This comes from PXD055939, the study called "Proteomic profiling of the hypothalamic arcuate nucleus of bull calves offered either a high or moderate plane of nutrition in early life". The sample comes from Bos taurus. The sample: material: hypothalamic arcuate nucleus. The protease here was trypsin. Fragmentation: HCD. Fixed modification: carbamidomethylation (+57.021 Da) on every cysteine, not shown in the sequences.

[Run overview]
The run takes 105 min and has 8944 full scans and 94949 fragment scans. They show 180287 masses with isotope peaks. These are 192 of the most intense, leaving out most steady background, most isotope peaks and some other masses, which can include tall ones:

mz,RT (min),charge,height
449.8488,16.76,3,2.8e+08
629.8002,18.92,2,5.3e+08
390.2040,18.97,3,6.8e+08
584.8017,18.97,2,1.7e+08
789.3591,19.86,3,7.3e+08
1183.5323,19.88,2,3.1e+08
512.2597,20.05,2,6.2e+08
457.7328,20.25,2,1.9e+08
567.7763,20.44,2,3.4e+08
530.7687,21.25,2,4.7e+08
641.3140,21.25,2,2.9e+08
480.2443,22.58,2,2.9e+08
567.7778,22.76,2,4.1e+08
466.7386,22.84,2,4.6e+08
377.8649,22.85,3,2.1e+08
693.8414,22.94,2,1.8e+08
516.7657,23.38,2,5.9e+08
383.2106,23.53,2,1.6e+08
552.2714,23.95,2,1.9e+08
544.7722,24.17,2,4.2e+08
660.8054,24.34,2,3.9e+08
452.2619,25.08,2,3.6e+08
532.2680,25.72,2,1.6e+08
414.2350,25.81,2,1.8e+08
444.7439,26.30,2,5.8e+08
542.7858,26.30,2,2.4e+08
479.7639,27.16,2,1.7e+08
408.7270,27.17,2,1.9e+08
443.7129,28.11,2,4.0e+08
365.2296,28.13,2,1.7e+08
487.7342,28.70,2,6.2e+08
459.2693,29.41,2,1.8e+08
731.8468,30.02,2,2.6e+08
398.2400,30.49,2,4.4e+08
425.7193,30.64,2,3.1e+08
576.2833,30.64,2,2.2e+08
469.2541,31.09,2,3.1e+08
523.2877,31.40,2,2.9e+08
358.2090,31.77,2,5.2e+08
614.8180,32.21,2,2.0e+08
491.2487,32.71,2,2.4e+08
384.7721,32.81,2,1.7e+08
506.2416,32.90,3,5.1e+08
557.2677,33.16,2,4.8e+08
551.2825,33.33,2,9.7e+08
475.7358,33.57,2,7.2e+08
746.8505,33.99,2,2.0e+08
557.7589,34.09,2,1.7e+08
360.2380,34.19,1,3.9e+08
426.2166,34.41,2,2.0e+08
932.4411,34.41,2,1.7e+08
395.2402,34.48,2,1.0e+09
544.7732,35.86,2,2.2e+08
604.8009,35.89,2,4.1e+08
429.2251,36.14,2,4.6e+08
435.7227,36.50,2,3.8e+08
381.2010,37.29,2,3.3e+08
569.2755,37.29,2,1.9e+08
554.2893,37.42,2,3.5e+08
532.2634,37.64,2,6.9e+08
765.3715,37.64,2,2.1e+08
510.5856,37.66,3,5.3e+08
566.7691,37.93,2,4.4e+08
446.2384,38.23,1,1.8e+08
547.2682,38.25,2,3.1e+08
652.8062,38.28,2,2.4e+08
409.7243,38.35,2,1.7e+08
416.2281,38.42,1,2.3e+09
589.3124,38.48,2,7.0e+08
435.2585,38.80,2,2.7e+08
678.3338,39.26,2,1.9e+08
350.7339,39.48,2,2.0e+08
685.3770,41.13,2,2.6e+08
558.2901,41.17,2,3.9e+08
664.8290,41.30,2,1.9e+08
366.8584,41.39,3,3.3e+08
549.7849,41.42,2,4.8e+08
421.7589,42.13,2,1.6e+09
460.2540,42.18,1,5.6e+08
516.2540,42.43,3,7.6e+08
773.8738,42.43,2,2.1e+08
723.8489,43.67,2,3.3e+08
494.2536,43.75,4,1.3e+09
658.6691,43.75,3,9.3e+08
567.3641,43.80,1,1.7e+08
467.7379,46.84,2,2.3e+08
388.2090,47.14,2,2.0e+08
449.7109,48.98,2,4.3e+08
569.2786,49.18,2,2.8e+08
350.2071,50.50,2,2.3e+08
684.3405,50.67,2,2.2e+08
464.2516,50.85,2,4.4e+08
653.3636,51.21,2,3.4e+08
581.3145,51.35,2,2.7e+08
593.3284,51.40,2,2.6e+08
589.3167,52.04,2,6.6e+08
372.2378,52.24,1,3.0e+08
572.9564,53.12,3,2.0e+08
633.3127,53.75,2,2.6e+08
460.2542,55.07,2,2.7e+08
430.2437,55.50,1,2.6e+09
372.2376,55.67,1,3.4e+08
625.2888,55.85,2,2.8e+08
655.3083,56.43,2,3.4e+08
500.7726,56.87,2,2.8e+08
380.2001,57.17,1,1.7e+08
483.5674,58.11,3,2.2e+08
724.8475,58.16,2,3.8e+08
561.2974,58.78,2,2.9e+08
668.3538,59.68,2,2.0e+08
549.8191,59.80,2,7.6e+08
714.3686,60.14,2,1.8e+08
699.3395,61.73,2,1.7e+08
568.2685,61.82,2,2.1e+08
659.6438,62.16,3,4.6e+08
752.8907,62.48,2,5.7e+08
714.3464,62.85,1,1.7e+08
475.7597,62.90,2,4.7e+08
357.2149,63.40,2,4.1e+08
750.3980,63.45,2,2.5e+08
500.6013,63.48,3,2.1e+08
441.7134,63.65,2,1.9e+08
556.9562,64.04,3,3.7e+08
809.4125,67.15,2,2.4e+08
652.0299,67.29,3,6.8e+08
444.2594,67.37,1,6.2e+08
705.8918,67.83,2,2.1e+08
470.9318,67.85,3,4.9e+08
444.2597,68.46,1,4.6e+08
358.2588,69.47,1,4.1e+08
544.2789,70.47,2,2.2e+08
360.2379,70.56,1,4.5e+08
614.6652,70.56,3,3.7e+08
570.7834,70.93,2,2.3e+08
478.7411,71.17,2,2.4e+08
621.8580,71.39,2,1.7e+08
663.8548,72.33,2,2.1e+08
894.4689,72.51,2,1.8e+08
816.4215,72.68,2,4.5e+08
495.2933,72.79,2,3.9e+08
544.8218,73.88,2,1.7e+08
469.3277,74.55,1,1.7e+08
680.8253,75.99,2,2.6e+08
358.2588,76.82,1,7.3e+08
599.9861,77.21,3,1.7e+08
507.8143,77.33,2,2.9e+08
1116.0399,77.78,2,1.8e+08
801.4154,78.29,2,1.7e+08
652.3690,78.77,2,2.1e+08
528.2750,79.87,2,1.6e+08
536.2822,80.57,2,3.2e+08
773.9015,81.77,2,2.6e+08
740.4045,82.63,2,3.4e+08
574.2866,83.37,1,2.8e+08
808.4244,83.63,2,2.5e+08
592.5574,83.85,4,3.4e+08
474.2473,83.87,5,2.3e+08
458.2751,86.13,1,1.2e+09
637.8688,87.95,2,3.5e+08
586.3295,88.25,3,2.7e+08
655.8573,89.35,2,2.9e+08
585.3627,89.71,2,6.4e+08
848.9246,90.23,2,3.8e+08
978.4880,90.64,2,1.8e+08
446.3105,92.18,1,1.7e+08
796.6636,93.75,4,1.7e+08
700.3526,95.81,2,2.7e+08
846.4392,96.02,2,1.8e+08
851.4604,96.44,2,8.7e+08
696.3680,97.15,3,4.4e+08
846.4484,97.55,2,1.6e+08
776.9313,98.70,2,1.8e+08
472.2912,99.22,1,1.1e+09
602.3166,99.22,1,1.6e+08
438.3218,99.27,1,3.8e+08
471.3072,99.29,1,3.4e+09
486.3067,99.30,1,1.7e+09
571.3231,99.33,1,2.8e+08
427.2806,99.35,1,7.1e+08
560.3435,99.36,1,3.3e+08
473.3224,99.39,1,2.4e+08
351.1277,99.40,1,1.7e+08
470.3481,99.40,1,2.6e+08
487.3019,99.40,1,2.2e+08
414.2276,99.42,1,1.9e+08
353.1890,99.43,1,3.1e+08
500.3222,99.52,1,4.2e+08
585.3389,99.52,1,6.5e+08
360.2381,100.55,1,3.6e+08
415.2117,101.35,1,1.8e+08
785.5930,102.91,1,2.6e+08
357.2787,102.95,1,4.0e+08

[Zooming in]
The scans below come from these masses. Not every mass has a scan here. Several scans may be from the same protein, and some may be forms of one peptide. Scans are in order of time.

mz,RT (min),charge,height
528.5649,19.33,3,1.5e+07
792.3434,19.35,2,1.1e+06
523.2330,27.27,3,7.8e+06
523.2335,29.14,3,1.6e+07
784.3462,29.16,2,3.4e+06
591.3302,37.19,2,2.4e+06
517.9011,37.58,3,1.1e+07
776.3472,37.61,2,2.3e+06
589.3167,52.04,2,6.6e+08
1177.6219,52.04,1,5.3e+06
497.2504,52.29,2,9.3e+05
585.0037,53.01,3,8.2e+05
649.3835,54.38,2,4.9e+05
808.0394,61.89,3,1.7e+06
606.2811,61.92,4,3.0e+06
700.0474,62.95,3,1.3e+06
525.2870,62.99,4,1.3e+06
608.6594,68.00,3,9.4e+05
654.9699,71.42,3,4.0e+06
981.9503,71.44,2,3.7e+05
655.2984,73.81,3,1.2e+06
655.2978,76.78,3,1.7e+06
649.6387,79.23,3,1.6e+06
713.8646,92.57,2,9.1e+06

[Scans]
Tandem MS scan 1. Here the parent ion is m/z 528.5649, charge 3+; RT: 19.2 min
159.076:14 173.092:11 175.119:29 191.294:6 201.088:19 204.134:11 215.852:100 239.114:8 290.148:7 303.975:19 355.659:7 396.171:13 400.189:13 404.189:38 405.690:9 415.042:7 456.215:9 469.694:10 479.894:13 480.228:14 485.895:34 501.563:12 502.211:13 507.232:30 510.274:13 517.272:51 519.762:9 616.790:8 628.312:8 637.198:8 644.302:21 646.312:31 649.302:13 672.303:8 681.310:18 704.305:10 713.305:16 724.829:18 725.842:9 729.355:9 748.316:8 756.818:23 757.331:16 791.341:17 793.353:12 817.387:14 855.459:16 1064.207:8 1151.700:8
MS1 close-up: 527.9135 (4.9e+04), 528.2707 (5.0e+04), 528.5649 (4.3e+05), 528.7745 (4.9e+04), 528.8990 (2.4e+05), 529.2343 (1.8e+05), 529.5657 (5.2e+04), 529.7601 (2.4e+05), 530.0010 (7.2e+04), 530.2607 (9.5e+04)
Interpreted peaks: 159.076: b2 | 175.119: y1 | 290.148: y2 | 396.171: b7++ | 404.189: y3 | 469.694: b8++ | 507.232: parent-CH4SO+++ | 517.272: y4 | 628.312: y5-H2O | 644.302: b6 | 646.312: y5 | 681.310: y11-CH4SO++ | 704.305: y11-H2O++ | 713.305: y11++ | 724.829: y12-CH4SO++ | 729.355: y6-CH4SO | 748.316: y12-NH3++ | 756.818: y12++ | 791.341: b7 | 793.353: y6
Possible sequences:
- ASERAEM[Oxidation]M[Oxidation]ELNDR 99%
From: Glial fibrillary acidic protein (GFAP, Q28115)

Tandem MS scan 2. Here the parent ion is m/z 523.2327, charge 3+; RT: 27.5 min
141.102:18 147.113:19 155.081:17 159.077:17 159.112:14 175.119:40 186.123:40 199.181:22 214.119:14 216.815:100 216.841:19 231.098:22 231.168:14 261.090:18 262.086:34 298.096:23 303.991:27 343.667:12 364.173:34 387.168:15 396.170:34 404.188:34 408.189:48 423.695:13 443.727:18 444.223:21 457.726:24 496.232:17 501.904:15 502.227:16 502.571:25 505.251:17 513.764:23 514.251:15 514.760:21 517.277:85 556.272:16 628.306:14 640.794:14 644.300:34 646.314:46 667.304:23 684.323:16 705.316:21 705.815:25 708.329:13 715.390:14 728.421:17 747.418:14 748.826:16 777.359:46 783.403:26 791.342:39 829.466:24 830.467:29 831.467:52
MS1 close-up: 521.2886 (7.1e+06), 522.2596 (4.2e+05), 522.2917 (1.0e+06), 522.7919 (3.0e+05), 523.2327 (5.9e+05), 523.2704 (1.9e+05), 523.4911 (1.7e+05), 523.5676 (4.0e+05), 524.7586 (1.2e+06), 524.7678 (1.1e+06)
Compared with scan 1, the neutral mass is about 16.00 Da lighter. Shared peaks include scan 1's b2, b6, b7, b7++, y1, y3, y4 and y5. Shifted by that mass, divided by the ion's charge: scan 1's y6 to 777.359, y11++ to 705.316, y12++ to 748.826.
Interpreted peaks: 159.077: b2 | 175.119: y1 | 387.168: y3-NH3 | 396.170: b7++ | 404.188: y3 | 444.223: b4 | 501.904: parent-CH4SO+++ | 517.277: y4 | 628.306: y5-H2O | 640.794: y10++ | 644.300: b6 | 646.314: y5 | 705.316: y11++ | 705.815: y11++ isotope | 748.826: y12++ | 777.359: y6 | 791.342: b7
Possible sequences:
- ASERAEM[Oxidation]MELNDR 99%
From: Glial fibrillary acidic protein (GFAP, Q28115)

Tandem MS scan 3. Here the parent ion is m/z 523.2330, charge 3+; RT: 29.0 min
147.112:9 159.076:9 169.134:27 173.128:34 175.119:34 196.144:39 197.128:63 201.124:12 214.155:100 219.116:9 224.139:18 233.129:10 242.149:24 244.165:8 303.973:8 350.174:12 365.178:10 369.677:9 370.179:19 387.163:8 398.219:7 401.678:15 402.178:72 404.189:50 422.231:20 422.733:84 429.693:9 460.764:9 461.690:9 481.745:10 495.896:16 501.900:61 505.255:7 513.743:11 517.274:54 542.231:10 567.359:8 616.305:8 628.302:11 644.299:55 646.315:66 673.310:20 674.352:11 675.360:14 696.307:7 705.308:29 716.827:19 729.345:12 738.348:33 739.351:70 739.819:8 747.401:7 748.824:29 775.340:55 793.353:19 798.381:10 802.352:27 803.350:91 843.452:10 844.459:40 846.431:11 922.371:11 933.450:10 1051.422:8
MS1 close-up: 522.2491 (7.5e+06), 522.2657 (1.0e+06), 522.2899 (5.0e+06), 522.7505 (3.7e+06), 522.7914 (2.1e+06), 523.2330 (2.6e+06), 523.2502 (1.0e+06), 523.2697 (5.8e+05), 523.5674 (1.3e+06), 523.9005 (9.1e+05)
Same precursor as scan 2, but 2 min later. A modification may sit on another residue here, which would move the fragments between the two sites. Shared peaks include scan 2's b2, b6, y1, y3, y4, y5, y11++ and y12++.
Interpreted peaks: 159.076: b2 | 175.119: y1 | 387.163: y3-NH3 | 404.189: y3 | 461.690: b8++ | 501.900: parent-CH4SO+++ | 517.274: y4 | 616.305: a6 | 628.302: y5-H2O | 644.299: b6 | 646.315: y5 | 673.310: y11-CH4SO++ | 696.307: y11-H2O++ | 705.308: y11++ | 716.827: y12-CH4SO++ | 739.819: y12-H2O++ | 748.824: y12++ | 775.340: b7 | 793.353: y6 | 922.371: b8 | 1051.422: b9
Possible sequences:
- ASERAEMM[Oxidation]ELNDR 99%
From: Glial fibrillary acidic protein (GFAP, Q28115)

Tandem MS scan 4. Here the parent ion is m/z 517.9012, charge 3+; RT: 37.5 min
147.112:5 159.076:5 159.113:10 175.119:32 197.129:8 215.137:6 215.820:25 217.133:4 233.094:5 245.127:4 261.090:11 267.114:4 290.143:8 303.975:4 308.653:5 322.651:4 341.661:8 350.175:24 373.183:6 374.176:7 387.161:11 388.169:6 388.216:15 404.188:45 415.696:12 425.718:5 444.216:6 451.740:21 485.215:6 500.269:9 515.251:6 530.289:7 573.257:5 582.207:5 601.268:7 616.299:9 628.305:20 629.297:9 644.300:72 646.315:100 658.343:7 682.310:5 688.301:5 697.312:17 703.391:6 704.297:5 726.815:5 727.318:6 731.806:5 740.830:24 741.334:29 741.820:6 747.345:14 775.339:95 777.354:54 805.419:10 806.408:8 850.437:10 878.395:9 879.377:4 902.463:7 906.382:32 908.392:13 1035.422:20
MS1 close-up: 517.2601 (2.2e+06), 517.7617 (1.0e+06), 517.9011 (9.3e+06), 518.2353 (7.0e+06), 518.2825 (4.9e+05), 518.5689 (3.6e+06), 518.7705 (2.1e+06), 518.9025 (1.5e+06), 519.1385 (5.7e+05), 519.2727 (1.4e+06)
Relative to scan 2, the neutral mass is about 15.99 Da lighter. Shared peaks include that scan's b2, b4, b6, y1, y3, y5 and y6. Shifted by that mass, divided by the ion's charge: scan 2's b7 to 775.339, b7++ to 388.169, y11++ to 697.312, y12++ to 740.830.
Interpreted peaks: 159.076: b2 | 175.119: y1 | 233.094: EM-CO internal | 261.090: EM internal | 290.143: y2 | 322.651: b6++ | 373.183: SER internal | 374.176: MEL internal | 387.161: y3-NH3 | 388.169: b7++ | 404.188: y3 | 444.216: b4 | 515.251: b5 | 616.299: a6 | 628.305: y5-H2O | 629.297: y5-NH3 | 644.300: b6 | 646.315: y5 | 688.301: y11-H2O++ | 697.312: y11++ | 740.830: y12++ | 741.334: y12++ isotope | 747.345: a7 | 775.339: b7 | 777.354: y6 | 906.382: b8 | 908.392: y7 | 1035.422: b9
Possible sequences:
- ASERAEMMELNDR 99%
From: Glial fibrillary acidic protein (GFAP, Q28115)

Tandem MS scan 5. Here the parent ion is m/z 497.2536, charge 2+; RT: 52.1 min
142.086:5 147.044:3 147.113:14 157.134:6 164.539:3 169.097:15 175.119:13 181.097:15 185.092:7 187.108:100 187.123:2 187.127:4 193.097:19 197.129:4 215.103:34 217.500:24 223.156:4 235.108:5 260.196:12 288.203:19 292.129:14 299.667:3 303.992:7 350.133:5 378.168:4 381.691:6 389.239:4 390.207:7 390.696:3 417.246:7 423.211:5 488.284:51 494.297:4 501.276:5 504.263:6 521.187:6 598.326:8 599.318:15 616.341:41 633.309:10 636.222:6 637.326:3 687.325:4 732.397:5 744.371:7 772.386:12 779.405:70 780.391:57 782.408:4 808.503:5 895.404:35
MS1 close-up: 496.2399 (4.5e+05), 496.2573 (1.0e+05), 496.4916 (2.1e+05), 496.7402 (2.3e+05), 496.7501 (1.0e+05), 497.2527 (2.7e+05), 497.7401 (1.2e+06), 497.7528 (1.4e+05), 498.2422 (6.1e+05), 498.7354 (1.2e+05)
Interpreted peaks: 175.119: y1 | 187.108: a2 | 215.103: b2 | 288.203: y2 | 292.129: YQ internal | 299.667: y5-H2O++ | 378.168: b3 | 381.691: y6-NH3++ | 390.207: y6++ | 417.246: y3 | 488.284: y4 | 598.326: y5-H2O | 599.318: y5-NH3 | 616.341: y5 | 779.405: y6
Possible sequences:
- DVYQAELR 99%
From: Glial fibrillary acidic protein (GFAP, Q28115)

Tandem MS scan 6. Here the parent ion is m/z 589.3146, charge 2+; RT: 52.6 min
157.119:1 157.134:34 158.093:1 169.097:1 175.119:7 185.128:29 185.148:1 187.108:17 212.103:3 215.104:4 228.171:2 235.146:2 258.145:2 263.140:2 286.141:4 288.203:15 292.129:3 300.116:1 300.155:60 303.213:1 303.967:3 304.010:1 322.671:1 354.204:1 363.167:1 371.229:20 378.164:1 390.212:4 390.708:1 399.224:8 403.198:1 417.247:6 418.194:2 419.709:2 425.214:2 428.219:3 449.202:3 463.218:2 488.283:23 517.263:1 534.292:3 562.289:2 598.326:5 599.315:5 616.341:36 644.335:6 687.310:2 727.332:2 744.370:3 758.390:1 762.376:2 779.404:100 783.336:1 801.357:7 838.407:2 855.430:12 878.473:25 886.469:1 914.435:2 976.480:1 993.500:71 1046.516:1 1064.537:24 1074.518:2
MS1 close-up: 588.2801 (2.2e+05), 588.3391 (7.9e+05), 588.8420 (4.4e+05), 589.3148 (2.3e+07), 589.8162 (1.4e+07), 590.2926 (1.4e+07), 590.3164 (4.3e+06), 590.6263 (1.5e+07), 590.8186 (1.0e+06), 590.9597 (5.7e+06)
Relative to scan 5, the neutral mass is about 184.12 Da heavier. The peaks in common include that scan's y1, y2, y3, y4, y5 and y6. Shifted by that mass: scan 5's b2 to 399.224 (b4 here), b3 to 562.289 (b5 here).
Interpreted peaks: 157.134: a2 | 158.093: y1-NH3 | 175.119: y1 | 185.128: b2 | 187.108: DV-CO internal | 215.104: DV internal | 235.146: VY-CO internal | 263.140: VY internal | 286.141: ADV internal | 288.203: y2 | 292.129: YQ internal | 300.155: b3 | 363.167: YQA internal | 371.229: a4 | 378.164: DVY internal | 399.224: b4 | 417.247: y3 | 449.202: ADVY internal | 488.283: y4 | 534.292: a5 | 562.289: b5 | 598.326: y5-H2O | 599.315: y5-NH3 | 616.341: y5 | 762.376: y6-NH3 | 779.404: y6 | 878.473: y7 | 976.480: y8-NH3 | 993.500: y8 | 1064.537: y9
Possible sequences:
- LADVYQAELR 99%
From: Glial fibrillary acidic protein (GFAP, Q28115)
Probable co-eluting peptide: HSTVFDNLPNPEDRK, 3+, precursor 590.29. Ions: 303.213: y2 | 425.214: b4 | 644.335: y5 | 687.310: b6 | 801.357: b7 | 855.430: y7 | 914.435: b8

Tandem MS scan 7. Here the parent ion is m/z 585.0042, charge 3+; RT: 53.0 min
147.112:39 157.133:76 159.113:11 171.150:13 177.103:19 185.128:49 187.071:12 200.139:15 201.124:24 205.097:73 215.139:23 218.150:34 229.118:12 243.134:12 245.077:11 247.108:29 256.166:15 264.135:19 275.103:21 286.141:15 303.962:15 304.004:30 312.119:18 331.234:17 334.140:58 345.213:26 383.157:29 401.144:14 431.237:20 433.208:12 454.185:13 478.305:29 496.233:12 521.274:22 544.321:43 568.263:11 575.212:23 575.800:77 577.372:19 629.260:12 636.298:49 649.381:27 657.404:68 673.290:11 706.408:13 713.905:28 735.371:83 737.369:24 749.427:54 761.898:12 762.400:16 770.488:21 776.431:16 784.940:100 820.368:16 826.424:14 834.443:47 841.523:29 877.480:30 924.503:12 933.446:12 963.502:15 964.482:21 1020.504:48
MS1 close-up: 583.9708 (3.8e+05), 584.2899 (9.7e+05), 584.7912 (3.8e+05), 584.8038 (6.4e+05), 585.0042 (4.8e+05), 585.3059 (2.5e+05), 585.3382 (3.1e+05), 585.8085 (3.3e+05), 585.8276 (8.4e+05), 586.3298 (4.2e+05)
Interpreted peaks: 147.112: y1 | 157.133: a2 | 185.128: b2 | 229.118: y4-NH3++ | 256.166: b3 | 345.213: y3 | 649.381: y11++ | 713.905: y12++ | 749.427: y13++ | 776.431: y14-NH3++ | 784.940: y14++ | 924.503: b9
Possible sequences:
- ALAAELNQLRAKEPTK 90%
From: Glial fibrillary acidic protein (GFAP, Q28115)
Probable co-eluting peptide: QYGNEVFLAK, 2+, precursor 584.80. Ions: 218.150: y2 | 331.234: y3 | 478.305: y4 | 577.372: y5 | 706.408: y6 | 877.480: y8

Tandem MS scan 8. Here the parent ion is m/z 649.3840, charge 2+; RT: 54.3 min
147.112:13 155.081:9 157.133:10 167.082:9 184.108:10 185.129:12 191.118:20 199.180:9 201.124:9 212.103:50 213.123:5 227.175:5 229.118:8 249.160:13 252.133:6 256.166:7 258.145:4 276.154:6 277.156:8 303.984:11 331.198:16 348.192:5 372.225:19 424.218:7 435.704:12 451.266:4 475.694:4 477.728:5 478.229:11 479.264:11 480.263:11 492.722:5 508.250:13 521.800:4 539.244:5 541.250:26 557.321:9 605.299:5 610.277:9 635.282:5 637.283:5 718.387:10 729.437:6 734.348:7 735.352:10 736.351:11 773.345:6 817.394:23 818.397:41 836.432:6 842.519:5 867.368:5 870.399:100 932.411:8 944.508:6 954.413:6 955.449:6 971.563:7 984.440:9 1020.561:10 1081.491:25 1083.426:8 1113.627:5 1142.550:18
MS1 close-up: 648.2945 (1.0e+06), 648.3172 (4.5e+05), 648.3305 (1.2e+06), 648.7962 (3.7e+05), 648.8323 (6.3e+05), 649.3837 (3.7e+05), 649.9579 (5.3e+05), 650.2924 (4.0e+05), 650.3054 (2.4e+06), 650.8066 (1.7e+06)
Compared with scan 7, the neutral mass is about 455.24 Da lighter. The peaks in common include that scan's b2, b3 and y1. Shifted by that mass, divided by the ion's charge: scan 7's y13++ to 521.800 (y9++ here), y14++ to 557.321 (y10++ here).
Interpreted peaks: 147.112: y1 | 157.133: a2 | 185.129: b2 | 201.124: y2-NH3 | 256.166: b3 | 521.800: y9++ | 557.321: y10++ | 729.437: y6 | 842.519: y7 | 971.563: y8 | 1113.627: y10
Possible sequences:
- ALAAELNQLRAK 90%
From: Glial fibrillary acidic protein (GFAP, Q28115)
Probable co-eluting peptide: AFPNPYADYNK, 2+, precursor 650.30. Ions: 424.218: y3 | 539.244: y4 | 610.277: y5 | 773.345: y6 | 870.399: y7 | 984.440: y8 | 1081.491: y9

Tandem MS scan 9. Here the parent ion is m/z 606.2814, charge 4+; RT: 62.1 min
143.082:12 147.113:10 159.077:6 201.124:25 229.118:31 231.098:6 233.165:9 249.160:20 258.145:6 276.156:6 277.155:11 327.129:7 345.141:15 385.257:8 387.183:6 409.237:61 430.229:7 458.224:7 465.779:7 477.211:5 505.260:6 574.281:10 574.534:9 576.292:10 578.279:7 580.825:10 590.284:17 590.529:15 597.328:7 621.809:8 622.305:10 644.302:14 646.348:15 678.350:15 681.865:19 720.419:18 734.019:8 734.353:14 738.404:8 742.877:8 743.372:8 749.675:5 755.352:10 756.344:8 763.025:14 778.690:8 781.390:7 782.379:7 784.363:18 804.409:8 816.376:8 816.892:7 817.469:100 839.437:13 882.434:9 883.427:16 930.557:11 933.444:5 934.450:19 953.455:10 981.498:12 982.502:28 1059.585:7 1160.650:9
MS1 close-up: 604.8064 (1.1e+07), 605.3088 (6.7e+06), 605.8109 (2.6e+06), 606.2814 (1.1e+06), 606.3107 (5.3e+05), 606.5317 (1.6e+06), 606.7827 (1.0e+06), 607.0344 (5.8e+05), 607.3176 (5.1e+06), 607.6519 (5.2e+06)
Interpreted peaks: 147.113: y1 | 159.077: b2 | 258.145: y2-H2O | 276.156: y2 | 590.284: parent-CH4SO++++ | 621.809: y10++ | 622.305: y5-NH3 | 644.302: b6 | 678.350: y11++ | 734.353: y12-NH3++ | 742.877: y12++ | 755.352: y18+++ | 784.363: y19+++ | 839.437: y7-H2O
Possible sequences:
- ASERAEM[Oxidation]M[Oxidation]ELNDRFASYIEK 90%
From: Glial fibrillary acidic protein (GFAP, Q28115)

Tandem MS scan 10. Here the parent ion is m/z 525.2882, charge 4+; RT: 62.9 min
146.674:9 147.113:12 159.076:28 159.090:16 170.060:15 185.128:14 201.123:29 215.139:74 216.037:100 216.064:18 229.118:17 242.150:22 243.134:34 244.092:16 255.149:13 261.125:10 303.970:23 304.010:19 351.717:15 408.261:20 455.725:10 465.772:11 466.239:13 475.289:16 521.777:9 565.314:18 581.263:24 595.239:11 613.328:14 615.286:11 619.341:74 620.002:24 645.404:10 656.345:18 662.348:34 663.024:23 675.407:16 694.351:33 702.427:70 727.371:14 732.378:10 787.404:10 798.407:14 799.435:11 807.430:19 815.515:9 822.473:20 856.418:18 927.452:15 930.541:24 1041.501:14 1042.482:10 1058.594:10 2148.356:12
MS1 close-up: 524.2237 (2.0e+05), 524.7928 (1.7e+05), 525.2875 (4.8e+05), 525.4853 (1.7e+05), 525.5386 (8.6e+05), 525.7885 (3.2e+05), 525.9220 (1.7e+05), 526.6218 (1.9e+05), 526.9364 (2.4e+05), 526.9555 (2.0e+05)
Interpreted peaks: 147.113: y1 | 215.139: a2 | 243.134: b2 | 351.717: y6++ | 408.261: y7++ | 465.772: y8++ | 565.314: y10++ | 619.341: y16+++ | 645.404: y5 | 662.348: y17+++ | 702.427: y6 | 727.371: b13++ | 815.515: y7 | 856.418: b7 | 930.541: y8 | 1058.594: y9
Possible sequences:
- LEVERDNLAQDLGTLRQK 99%
From: Glial fibrillary acidic protein (GFAP, Q28115)

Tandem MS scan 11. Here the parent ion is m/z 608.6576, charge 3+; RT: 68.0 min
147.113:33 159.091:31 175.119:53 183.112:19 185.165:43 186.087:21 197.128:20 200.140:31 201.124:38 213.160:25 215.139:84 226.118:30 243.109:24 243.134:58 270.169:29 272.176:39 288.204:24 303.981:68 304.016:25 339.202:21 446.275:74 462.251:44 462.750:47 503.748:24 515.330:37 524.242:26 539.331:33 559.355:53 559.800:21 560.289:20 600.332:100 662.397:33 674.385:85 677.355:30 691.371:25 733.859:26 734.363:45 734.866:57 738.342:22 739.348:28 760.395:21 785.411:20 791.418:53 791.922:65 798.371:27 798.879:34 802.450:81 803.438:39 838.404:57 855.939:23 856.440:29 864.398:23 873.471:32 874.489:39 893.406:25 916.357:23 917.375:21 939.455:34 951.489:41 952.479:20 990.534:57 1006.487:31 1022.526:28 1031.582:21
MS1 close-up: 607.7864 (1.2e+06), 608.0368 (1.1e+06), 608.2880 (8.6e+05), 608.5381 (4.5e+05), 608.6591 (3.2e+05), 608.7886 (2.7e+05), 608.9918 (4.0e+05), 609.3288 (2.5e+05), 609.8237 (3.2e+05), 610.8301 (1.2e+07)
Interpreted peaks: 175.119: y1 | 215.139: a2 | 243.134: b2 | 288.204: y2 | 446.275: y4 | 559.355: y5 | 674.385: y6 | 677.355: y12++ | 785.411: y7-NH3 | 791.418: y14++ | 791.922: y14++ isotope | 802.450: y7 | 838.404: b7 | 855.939: y15++ | 856.440: y8-NH3 | 873.471: y8 | 951.489: b8 | 1022.526: b9
Possible sequences:
- LEVERD[Dehydrated]NLAQDLGTLR 75%
- LEVE[Dehydrated]RDNLAQDLGTLR 15%
Positional isomers that this scan does not fully resolve.
From: Glial fibrillary acidic protein (GFAP, Q28115)

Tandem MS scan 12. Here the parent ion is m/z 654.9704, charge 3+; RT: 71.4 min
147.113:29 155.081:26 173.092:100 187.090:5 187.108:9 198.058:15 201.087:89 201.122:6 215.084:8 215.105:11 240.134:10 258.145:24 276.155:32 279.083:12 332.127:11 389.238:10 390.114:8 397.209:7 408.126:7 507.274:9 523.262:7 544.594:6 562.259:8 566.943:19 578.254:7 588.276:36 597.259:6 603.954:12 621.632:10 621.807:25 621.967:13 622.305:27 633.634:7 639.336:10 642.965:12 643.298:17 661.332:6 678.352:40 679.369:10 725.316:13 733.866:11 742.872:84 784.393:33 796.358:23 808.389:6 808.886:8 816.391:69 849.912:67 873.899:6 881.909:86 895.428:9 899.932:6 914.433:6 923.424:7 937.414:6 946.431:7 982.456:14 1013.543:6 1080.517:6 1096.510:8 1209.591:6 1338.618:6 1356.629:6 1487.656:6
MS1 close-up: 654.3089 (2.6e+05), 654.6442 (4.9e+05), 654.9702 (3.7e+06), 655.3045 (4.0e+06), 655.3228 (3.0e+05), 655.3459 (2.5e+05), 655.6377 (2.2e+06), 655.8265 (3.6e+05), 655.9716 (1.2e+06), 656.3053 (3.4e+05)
Against scan 9, the neutral mass is about 459.21 Da lighter. Recurring here: that scan's y1, y2, y10++, y11++ and y12++.
Interpreted peaks: 147.113: y1 | 173.092: a2 | 201.087: b2 | 258.145: y2-H2O | 276.155: y2 | 279.083: MM[Oxidation] internal | 332.127: b3 | 389.238: y3 | 390.114: EMM[Oxidation]-H2O internal | 408.126: EMM[Oxidation] internal | 507.274: y8++ | 544.594: y13+++ | 588.276: y14+++ | 621.807: y10++ | 622.305: y5-NH3 | 633.634: parent-CH4SO+++ | 639.336: y5 | 678.352: y11++ | 733.866: y12-H2O++ | 742.872: y12++ | 784.393: y13-CH4SO++ | 816.391: y13++ | 849.912: y14-CH4SO++ | 881.909: y14++ | 914.433: y15-CH4SO++ | 946.431: y15++ | 1013.543: y8
Possible sequences:
- AEMM[Oxidation]ELNDRFASYIEK 98%
From: Glial fibrillary acidic protein (GFAP, Q28115)

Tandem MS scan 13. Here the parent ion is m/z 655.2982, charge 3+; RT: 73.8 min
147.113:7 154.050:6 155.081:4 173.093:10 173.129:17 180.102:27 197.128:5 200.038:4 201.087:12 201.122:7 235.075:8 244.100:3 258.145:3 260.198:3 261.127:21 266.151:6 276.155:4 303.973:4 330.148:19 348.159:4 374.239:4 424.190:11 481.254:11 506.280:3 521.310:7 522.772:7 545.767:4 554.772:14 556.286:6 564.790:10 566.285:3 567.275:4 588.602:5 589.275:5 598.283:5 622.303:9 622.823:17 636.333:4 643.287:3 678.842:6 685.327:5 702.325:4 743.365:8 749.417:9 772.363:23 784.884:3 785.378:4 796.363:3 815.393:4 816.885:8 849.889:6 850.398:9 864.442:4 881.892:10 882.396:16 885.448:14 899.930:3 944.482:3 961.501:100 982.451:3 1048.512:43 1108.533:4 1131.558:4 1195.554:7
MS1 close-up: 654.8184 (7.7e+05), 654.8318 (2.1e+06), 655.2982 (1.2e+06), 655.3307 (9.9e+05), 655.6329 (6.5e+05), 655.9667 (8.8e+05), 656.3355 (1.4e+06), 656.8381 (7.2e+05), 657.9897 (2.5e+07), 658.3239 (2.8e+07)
Relative to scan 12, the neutral mass is about 0.98 Da heavier. Recurring here: scan 12's b2, y1 and y2. Shifted by that mass, divided by the ion's charge: that scan's y10++ to 622.303, y11++ to 678.842, y12++ to 743.365, y13++ to 816.885, y14++ to 882.396.
Interpreted peaks: 147.113: y1 | 173.093: a2 | 201.087: b2 | 258.145: y2-H2O | 276.155: y2 | 564.790: y9++ | 588.602: y14+++ | 622.303: y10++ | 678.842: y11++ | 743.365: y12++ | 784.884: y13-CH4SO++ | 816.885: y13++ | 882.396: y14++
Possible sequences:
- AEMM[Oxidation]ELN[Deamidated]DRFASYIEK 95%
From: Glial fibrillary acidic protein (GFAP, Q28115)

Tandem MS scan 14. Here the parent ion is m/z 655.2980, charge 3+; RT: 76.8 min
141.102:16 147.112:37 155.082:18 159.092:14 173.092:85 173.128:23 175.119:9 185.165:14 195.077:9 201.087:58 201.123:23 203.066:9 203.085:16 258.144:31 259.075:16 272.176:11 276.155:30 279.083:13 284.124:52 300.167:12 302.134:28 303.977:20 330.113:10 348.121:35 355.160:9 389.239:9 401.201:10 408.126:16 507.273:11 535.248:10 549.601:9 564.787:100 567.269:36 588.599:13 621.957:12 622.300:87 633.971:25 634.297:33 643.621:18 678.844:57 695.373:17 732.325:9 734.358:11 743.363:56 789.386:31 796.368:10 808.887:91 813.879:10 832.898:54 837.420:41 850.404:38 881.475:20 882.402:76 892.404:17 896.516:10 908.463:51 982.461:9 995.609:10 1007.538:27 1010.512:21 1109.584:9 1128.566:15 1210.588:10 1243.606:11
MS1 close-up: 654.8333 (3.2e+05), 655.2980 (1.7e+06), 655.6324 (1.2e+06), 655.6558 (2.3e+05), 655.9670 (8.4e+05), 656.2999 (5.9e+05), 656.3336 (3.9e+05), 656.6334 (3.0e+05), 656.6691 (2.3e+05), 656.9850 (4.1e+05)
The same precursor as scan 13, but 3 min later. A modification may sit on another residue here, which would move the fragments between the two sites. The peaks in common include scan 13's b2, y1, y2, y9++, y10++, y11++, y12++ and y14++.
Interpreted peaks: 147.112: y1 | 173.092: a2 | 201.087: b2 | 258.144: y2-H2O | 276.155: y2 | 279.083: M[Oxidation]M internal | 284.124: b3-CH4SO | 330.113: b3-H2O | 348.121: b3 | 389.239: y3 | 408.126: EM[Oxidation]M internal | 507.273: y8++ | 564.787: y9++ | 622.300: y10++ | 678.844: y11++ | 734.358: y12-H2O++ | 743.363: y12++ | 808.887: y13++ | 850.404: y14-CH4SO++ | 882.402: y14++ | 1128.566: y9 | 1243.606: y10
Possible sequences:
- AEM[Oxidation]MELN[Deamidated]DRFASYIEK 99%
From: Glial fibrillary acidic protein (GFAP, Q28115)

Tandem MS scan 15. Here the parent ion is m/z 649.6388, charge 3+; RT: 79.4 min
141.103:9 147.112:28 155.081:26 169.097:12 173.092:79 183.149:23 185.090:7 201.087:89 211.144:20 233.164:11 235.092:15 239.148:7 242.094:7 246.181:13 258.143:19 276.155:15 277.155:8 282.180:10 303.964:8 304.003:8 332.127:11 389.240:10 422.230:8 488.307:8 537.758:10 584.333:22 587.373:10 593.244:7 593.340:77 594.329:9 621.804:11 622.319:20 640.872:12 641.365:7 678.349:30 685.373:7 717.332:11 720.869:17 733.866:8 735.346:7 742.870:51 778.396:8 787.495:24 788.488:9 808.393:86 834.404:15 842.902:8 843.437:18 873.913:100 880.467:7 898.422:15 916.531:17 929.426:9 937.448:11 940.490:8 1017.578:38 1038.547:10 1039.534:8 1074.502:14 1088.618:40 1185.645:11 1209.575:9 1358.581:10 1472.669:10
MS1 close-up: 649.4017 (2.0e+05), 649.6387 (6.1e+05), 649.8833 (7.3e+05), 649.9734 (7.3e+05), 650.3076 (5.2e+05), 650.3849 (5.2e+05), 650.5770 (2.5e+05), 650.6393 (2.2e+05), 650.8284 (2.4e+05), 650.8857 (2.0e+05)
Relative to scan 12, this peptide measures about 15.99 Da lighter. Shared peaks include that scan's b2, b3, y1, y2, y3, y10++, y11++ and y12++. Shifted by that mass, divided by the ion's charge: scan 12's y13++ to 808.393, y14++ to 873.913.
Interpreted peaks: 147.112: y1 | 173.092: a2 | 201.087: b2 | 258.143: y2-H2O | 276.155: y2 | 277.155: YI internal | 332.127: b3 | 389.240: y3 | 621.804: y10++ | 678.349: y11++ | 733.866: y12-H2O++ | 742.870: y12++ | 808.393: y13++ | 873.913: y14++ | 929.426: y15-H2O++
Possible sequences:
- AEMMELNDRFASYIEK 99%
From: Glial fibrillary acidic protein (GFAP, Q28115)
Probable co-eluting peptide: LPATESIVEIVK, 2+, precursor 649.88. Ions: 211.144: b2 | 246.181: y2 | 282.180: b3 | 488.307: y4 | 587.373: y5 | 787.495: y7 | 916.531: y8 | 1017.578: y9 | 1088.618: y10

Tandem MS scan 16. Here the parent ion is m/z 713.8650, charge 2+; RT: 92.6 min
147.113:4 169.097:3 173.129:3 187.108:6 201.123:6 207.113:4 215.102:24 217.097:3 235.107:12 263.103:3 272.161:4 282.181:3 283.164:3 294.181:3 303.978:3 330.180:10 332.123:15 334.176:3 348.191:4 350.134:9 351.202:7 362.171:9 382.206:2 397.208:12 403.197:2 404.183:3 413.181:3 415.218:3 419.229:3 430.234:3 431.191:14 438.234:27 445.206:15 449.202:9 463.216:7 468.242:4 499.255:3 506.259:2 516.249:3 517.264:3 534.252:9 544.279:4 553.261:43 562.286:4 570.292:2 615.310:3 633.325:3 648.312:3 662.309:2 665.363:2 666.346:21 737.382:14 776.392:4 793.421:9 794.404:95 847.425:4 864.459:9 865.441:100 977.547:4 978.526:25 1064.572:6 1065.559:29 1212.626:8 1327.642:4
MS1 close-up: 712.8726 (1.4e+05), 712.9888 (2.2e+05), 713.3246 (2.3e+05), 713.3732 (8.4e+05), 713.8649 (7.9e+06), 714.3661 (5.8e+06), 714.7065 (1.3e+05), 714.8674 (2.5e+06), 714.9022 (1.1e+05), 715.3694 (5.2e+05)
Interpreted peaks: 147.113: y1 | 173.129: SL-CO internal | 187.108: a2 | 201.123: SL internal | 207.113: FS-CO internal | 215.102: b2 | 217.097: FS-H2O internal | 235.107: FS internal | 263.103: DF internal | 272.161: SLA internal | 294.181: y2 | 330.180: FSL-H2O internal | 332.123: DFS-H2O internal | 334.176: a3 | 348.191: FSL internal | 350.134: DFS internal | 351.202: y3 | 362.171: b3 | 419.229: FSLA internal | 431.191: b4-H2O | 438.234: y4 | 449.202: b4 | 463.216: DFSL internal | 544.279: b5-H2O | 553.261: y5 | 562.286: b5 | 615.310: b6-H2O | 633.325: b6 | 666.346: y6 | 737.382: y7 | 776.392: y8-H2O | 794.404: y8 | 847.425: y9-H2O | 865.441: y9 | 978.526: y10 | 1065.559: y11 | 1212.626: y12 | 1327.642: y13
Possible sequences:
- VDFSLAGALN[Deamidated]SGFK 99%
From: Glial fibrillary acidic protein (GFAP, Q28115)

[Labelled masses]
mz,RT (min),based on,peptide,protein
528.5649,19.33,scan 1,ASERAEM[Oxidation]M[Oxidation]ELNDR,GFAP
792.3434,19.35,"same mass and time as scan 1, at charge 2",ASERAEM[Oxidation]M[Oxidation]ELNDR,GFAP
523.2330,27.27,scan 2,ASERAEM[Oxidation]MELNDR,GFAP
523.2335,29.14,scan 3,ASERAEMM[Oxidation]ELNDR,GFAP
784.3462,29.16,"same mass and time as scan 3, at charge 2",ASERAEMM[Oxidation]ELNDR,GFAP
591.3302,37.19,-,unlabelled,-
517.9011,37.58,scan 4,ASERAEMMELNDR,GFAP
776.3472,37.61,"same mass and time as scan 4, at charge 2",ASERAEMMELNDR,GFAP
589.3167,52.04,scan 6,LADVYQAELR,GFAP
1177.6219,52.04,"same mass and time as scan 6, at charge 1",LADVYQAELR,GFAP
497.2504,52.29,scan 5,DVYQAELR,GFAP
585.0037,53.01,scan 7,ALAAELNQLRAKEPTK,GFAP
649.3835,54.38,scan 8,ALAAELNQLRAK,GFAP
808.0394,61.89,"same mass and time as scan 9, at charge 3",ASERAEM[Oxidation]M[Oxidation]ELNDRFASYIEK,GFAP
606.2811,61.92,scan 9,ASERAEM[Oxidation]M[Oxidation]ELNDRFASYIEK,GFAP
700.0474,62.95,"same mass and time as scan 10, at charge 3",LEVERDNLAQDLGTLRQK,GFAP
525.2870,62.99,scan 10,LEVERDNLAQDLGTLRQK,GFAP
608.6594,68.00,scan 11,LEVERD[Dehydrated]NLAQDLGTLR (site uncertain),GFAP
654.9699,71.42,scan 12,AEMM[Oxidation]ELNDRFASYIEK,GFAP
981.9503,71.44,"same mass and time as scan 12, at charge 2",AEMM[Oxidation]ELNDRFASYIEK,GFAP
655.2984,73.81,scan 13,AEMM[Oxidation]ELN[Deamidated]DRFASYIEK,GFAP
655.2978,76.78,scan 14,AEM[Oxidation]MELN[Deamidated]DRFASYIEK,GFAP
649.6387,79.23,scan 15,AEMMELNDRFASYIEK,GFAP
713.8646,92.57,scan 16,VDFSLAGALN[Deamidated]SGFK,GFAP

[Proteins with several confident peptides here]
- Scans 1, 2, 3, 4, 5, 6, 7, 8, 9, 10, 11, 12, 13, 14, 15 and 16: 10 peptides of Glial fibrillary acidic protein (GFAP, Q28115). These scans cover residues 46-59, 63-82, 92-117 and 133-150 of its 428 residues.